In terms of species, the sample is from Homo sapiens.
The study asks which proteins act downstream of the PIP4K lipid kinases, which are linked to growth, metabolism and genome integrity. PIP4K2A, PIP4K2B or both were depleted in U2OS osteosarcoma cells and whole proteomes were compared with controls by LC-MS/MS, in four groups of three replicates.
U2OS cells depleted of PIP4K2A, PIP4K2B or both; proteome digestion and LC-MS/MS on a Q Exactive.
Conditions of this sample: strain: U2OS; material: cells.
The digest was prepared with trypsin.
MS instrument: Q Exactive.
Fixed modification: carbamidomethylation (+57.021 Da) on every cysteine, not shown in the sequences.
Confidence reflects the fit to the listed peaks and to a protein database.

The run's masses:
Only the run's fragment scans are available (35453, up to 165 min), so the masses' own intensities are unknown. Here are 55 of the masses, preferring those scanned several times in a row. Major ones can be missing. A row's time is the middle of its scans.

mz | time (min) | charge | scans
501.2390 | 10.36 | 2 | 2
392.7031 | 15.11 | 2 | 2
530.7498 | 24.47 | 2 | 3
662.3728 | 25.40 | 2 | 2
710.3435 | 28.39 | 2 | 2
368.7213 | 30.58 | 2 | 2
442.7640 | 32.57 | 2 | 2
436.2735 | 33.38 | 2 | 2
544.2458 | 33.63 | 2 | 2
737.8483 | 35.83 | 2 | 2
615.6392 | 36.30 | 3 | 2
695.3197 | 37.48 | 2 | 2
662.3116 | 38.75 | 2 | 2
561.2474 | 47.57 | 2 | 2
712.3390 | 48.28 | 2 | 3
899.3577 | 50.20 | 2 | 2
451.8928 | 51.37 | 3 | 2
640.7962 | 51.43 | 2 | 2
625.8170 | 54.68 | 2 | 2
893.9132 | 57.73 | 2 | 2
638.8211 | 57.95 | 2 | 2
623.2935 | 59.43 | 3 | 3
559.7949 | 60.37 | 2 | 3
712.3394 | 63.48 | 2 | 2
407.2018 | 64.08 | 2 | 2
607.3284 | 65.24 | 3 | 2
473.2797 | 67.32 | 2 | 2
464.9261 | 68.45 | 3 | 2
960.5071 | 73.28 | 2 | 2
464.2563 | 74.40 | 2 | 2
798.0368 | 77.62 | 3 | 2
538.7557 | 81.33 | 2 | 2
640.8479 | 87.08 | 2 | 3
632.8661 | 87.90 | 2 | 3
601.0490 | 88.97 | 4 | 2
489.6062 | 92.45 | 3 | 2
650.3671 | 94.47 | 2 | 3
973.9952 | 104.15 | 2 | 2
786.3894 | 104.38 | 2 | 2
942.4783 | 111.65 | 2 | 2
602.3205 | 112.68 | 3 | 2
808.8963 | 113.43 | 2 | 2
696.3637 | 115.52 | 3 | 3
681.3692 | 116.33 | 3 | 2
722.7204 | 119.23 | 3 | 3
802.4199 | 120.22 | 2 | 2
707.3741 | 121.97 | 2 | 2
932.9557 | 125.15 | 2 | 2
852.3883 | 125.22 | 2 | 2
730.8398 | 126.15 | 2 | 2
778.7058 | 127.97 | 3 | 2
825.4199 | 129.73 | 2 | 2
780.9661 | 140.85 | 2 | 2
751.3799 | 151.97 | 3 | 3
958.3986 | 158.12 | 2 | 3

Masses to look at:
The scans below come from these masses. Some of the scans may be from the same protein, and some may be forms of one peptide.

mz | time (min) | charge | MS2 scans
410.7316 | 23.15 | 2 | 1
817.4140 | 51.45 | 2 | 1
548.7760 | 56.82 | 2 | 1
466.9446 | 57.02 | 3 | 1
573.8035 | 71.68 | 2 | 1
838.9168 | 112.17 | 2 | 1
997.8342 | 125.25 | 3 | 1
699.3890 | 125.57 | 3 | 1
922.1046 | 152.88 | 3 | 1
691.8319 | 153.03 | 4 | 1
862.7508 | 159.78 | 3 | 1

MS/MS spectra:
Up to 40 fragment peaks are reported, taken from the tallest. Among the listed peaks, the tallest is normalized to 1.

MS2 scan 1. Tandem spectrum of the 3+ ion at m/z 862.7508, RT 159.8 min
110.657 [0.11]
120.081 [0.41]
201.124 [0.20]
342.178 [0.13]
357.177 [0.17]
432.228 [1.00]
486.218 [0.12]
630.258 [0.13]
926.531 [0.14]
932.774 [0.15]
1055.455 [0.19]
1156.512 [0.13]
Likeliest peptide: DIQEMLVQNVFLTGGNTMYPGMK
How sure: weak, 60%
Marked peaks:
432.228,y4
1055.455,y10
1156.512,y11
357.177,b3
486.218,b4
201.124,a2
342.178,internal VQN
120.081,imm. F

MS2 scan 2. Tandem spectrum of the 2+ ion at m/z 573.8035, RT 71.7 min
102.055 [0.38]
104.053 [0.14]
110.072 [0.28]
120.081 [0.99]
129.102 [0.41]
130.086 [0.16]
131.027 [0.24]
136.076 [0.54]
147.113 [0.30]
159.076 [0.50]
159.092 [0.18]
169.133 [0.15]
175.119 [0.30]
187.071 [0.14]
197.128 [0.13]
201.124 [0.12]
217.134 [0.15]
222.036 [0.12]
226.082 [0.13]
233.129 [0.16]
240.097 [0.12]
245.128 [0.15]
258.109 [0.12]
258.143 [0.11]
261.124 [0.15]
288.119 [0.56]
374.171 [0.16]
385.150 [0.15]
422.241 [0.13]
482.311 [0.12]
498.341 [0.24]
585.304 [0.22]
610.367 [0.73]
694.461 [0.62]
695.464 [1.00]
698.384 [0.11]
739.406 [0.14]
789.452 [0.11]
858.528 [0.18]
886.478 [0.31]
Likeliest peptide: YPFEPPQIR
How sure: very strong, 99%
Marked peaks:
175.119,y1
610.367,y5
739.406,y6
886.478,y7
261.124,b2
233.129,a2
374.171,internal PFE
102.055,imm. E
120.081,imm. F
136.076,imm. Y

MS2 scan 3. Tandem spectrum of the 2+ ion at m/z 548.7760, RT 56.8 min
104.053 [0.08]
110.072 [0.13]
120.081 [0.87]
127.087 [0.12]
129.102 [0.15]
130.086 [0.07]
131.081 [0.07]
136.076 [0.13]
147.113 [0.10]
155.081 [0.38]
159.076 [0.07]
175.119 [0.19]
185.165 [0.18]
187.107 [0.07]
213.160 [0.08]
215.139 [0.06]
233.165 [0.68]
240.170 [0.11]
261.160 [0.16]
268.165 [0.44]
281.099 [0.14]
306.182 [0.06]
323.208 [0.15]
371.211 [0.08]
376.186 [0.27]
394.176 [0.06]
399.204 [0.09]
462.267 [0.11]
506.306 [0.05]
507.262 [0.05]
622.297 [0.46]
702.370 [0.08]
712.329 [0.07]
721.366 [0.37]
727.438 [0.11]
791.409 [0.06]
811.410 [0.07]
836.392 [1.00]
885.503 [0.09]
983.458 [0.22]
Likeliest peptide: LFDVCTVSR
How sure: very strong, 99%
Marked peaks:
175.119,y1
462.267,y4
622.297,y5
721.366,y6
836.392,y7
983.458,y8
261.160,b2
376.186,b3
233.165,a2
187.107,internal VS
120.081,imm. F

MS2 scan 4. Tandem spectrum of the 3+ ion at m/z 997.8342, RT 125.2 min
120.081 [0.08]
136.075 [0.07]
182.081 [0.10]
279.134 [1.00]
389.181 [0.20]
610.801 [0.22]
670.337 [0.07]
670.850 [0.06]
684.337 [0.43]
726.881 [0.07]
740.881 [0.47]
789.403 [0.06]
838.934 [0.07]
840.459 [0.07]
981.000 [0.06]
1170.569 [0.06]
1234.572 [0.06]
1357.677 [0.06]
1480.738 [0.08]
Likeliest peptide: RVVQELDHGGEFIPVTSLQSSTGFQPY
How sure: strong, 90%
Marked peaks:
182.081,y1
279.134,y2
840.459,b7
610.801,b11++
684.337,b12++
1480.738,b13
740.881,b13++
789.403,b14++
838.934,b15++
389.181,y3-H2O
981.000,b18-NH3++
120.081,imm. F
136.075,imm. Y

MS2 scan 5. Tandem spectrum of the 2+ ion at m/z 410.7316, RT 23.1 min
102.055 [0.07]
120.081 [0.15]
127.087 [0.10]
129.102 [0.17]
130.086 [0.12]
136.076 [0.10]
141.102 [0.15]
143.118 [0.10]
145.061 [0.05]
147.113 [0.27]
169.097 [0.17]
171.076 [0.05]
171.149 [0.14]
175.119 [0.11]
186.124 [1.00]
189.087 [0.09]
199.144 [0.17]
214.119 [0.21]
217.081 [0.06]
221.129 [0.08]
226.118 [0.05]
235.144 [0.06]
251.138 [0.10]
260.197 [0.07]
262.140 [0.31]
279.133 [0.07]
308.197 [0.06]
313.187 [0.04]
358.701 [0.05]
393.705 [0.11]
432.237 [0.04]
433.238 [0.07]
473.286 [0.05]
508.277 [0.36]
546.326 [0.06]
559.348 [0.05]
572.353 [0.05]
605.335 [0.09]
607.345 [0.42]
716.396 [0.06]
Likeliest peptide: NVVVFDK
How sure: very strong, 98%
Marked peaks:
147.113,y1
262.140,y2
508.277,y4
607.345,y5
214.119,b2
313.187,b3
129.102,y1-H2O
130.086,y1-NH3
186.124,a2
171.149,internal VV-CO
199.144,internal VV
120.081,imm. F

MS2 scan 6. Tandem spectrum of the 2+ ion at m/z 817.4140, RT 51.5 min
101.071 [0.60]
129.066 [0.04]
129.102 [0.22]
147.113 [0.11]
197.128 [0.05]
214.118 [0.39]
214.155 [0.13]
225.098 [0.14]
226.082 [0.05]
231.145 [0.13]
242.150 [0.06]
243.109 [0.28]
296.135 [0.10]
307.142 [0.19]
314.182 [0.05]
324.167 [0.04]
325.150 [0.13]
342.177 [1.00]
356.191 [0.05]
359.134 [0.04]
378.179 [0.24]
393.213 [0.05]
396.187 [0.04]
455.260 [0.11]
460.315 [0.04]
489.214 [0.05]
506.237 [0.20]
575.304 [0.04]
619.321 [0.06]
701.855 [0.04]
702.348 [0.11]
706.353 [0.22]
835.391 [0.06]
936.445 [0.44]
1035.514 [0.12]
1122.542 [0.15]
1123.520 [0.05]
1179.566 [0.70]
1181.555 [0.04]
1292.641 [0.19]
Likeliest peptide: VNQIGSVTESLQACK
How sure: moderate, 65%
Next best: VNQIGSVTESIQACK (very weak, 30%)
The sequence fits with Ile and with Leu.
Marked peaks (first sequence):
147.113,y1
307.142,y2
378.179,y3
506.237,y4
619.321,y5
706.353,y6
835.391,y7
936.445,y8
1035.514,y9
1122.542,y10
1179.566,y11
1292.641,y12
214.118,b2
342.177,b3
455.260,b4
129.102,y1-H2O
489.214,y4-NH3
701.855,y13-H2O++
702.348,y13-NH3++
324.167,b3-H2O
325.150,b3-NH3
314.182,a3
214.155,internal QI-CO
242.150,internal QI
243.109,internal NQ
356.191,internal NQI
101.071,imm. Q

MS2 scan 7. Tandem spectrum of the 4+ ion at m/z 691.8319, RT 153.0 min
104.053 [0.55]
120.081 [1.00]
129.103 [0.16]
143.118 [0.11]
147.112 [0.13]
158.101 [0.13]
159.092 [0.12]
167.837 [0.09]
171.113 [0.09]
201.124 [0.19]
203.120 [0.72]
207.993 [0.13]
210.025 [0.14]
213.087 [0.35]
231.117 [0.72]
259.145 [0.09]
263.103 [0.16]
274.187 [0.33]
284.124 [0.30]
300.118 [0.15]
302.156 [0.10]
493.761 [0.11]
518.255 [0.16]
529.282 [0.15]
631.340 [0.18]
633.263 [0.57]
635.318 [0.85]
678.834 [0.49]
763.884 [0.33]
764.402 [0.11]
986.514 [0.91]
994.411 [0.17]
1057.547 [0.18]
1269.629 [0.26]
Likeliest peptide: MVMPSWFDLMGLSPDAPEDEAGIKK
How sure: strong, 90%
Marked peaks:
147.112,y1
986.514,y9
493.761,y9++
1057.547,y10
529.282,y10++
1269.629,y12
635.318,y12++
678.834,y13++
763.884,y15++
231.117,b2
994.411,b8
129.103,y1-H2O
203.120,a2
143.118,internal GL-CO
171.113,internal GL
201.124,internal LS
213.087,internal PD
263.103,internal FD
284.124,internal PDA
300.118,internal SPD
633.263,internal PSWFD
104.053,imm. M
120.081,imm. F
159.092,imm. W

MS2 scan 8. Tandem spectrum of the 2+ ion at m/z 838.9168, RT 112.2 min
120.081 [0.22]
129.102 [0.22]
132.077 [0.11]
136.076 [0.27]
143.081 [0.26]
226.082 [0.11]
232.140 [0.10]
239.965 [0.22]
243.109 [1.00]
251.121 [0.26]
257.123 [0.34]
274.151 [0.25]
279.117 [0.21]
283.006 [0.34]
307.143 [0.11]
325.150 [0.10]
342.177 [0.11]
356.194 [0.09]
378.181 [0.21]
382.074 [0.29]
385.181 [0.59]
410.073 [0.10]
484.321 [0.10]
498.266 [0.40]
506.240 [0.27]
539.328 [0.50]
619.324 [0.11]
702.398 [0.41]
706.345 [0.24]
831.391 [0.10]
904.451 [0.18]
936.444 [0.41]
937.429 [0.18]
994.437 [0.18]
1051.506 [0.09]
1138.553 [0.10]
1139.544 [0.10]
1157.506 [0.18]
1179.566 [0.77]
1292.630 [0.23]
Likeliest peptide: [Carbamyl]-VNQIGSVTESLQACK
How sure: weak, 60%
Next best: [Carbamyl]-VNQIGSVTESIQACK (very weak, 30%)
The sequence fits with Ile and with Leu.
Marked peaks (first sequence):
307.143,y2
378.181,y3
506.240,y4
619.324,y5
706.345,y6
936.444,y8
1179.566,y11
143.081,b1
257.123,b2
385.181,b3
498.266,b4
129.102,y1-H2O
356.194,internal NQI

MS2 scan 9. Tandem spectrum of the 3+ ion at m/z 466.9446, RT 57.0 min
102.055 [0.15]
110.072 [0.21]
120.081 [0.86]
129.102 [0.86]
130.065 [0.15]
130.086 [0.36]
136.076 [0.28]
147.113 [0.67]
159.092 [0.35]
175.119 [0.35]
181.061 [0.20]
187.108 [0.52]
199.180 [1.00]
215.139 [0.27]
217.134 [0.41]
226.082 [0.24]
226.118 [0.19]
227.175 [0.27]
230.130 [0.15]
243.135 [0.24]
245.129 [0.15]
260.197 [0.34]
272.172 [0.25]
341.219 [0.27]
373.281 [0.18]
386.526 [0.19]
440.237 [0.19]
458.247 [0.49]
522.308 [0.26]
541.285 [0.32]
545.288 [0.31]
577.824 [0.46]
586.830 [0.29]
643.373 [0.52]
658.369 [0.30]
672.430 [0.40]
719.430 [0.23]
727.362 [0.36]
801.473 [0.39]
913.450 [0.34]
Likeliest peptide: ILENKEGLELLK
How sure: very strong, 99%
Marked peaks:
147.113,y1
260.197,y2
373.281,y3
672.430,y6
801.473,y7
522.308,y9++
586.830,y10++
643.373,y11++
227.175,b2
129.102,y1-H2O
130.086,y1-NH3
577.824,y10-H2O++
199.180,a2
102.055,imm. E

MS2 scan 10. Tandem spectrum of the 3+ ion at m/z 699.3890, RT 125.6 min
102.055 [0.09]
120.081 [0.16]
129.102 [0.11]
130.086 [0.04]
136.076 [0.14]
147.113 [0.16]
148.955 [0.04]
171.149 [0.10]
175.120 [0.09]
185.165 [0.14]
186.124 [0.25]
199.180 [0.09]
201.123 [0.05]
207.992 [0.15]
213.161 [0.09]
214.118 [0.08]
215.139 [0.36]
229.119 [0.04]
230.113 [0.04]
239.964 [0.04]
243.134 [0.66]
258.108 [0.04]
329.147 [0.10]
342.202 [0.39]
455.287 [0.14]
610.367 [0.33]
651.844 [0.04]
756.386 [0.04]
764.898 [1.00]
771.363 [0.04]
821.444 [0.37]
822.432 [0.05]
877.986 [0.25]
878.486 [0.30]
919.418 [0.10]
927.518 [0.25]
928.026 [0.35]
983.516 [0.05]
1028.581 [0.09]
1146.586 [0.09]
Likeliest peptide: LEVIIPERYPFEPPQIR
How sure: very strong, 99%
Marked peaks:
175.120,y1
610.367,y5
983.516,y8
1146.586,y9
651.844,y10++
764.898,y12++
821.444,y13++
877.986,y14++
927.518,y15++
243.134,b2
342.202,b3
455.287,b4
756.386,y12-NH3++
215.139,a2
185.165,internal VI-CO
201.123,internal EV-CO
213.161,internal VI
229.119,internal EV
102.055,imm. E
120.081,imm. F
136.076,imm. Y
878.486,y14++ M+1
928.026,y15++ M+1

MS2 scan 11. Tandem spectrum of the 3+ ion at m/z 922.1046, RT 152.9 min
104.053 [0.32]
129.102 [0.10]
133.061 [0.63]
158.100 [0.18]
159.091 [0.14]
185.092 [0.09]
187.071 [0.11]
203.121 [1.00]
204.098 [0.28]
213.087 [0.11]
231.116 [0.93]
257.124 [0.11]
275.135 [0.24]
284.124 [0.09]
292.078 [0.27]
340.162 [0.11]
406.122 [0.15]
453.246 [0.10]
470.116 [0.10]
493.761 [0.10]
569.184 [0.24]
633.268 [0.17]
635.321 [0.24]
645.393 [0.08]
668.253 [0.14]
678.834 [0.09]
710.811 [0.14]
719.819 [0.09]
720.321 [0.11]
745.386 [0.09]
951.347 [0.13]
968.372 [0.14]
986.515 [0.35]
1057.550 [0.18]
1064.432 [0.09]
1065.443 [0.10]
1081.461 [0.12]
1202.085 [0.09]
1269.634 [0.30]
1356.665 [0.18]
Same neutral mass as scan 7, at another charge and at about the same time. Recurring here: scan 7's b2, y9, y9++, y10, y12, y12++ and y13++.
Likeliest peptide: MVMPSWFDLMGLSPDAPEDEAGIKK
How sure: strong, 90%
Marked peaks:
645.393,y6
986.515,y9
493.761,y9++
1057.550,y10
1269.634,y12
635.321,y12++
1356.665,y13
678.834,y13++
1202.085,y22++
231.116,b2
129.102,y1-H2O
203.121,a2
185.092,internal PS
187.071,internal DA
213.087,internal PD
284.124,internal PDA
633.268,internal PSWFD
104.053,imm. M
159.091,imm. W

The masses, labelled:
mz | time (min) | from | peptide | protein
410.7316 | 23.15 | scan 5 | NVVVFDK | PRPF19 (or a close relative)
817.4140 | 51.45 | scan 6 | VNQIGSVTESLQACK (I or L uncertain) | ENO1 (or a close relative)
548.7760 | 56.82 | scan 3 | LFDVCTVSR | CDK6
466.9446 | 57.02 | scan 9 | ILENKEGLELLK | ENO1
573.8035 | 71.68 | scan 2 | YPFEPPQIR | UBE2T
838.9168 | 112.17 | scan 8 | [Carbamyl]-VNQIGSVTESLQACK (I or L uncertain) | ENO1 (or a close relative)
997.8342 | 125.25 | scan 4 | RVVQELDHGGEFIPVTSLQSSTGFQPY | GSDMD
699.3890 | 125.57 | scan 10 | LEVIIPERYPFEPPQIR | UBE2T
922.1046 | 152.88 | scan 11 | MVMPSWFDLMGLSPDAPEDEAGIKK | LYPLA2
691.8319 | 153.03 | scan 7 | MVMPSWFDLMGLSPDAPEDEAGIKK | LYPLA2
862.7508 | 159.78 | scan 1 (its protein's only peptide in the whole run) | DIQEMLVQNVFLTGGNTMYPGMK (uncertain) | ACTR5, if the peptide is right (rests on one peptide)

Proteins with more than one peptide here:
- Scans 2 and 10: 2 peptides of Ubiquitin-conjugating enzyme E2 T (UBE2T, Q9NPD8). These scans cover residues 53-69 of its 197 residues.
- Scans 6, 8 and 9: 2 peptides of Alpha-enolase (ENO1, P06733). These scans cover residues 217-228 and 344-358 of its 434 residues. 1 of the peptides could also come from a close relative.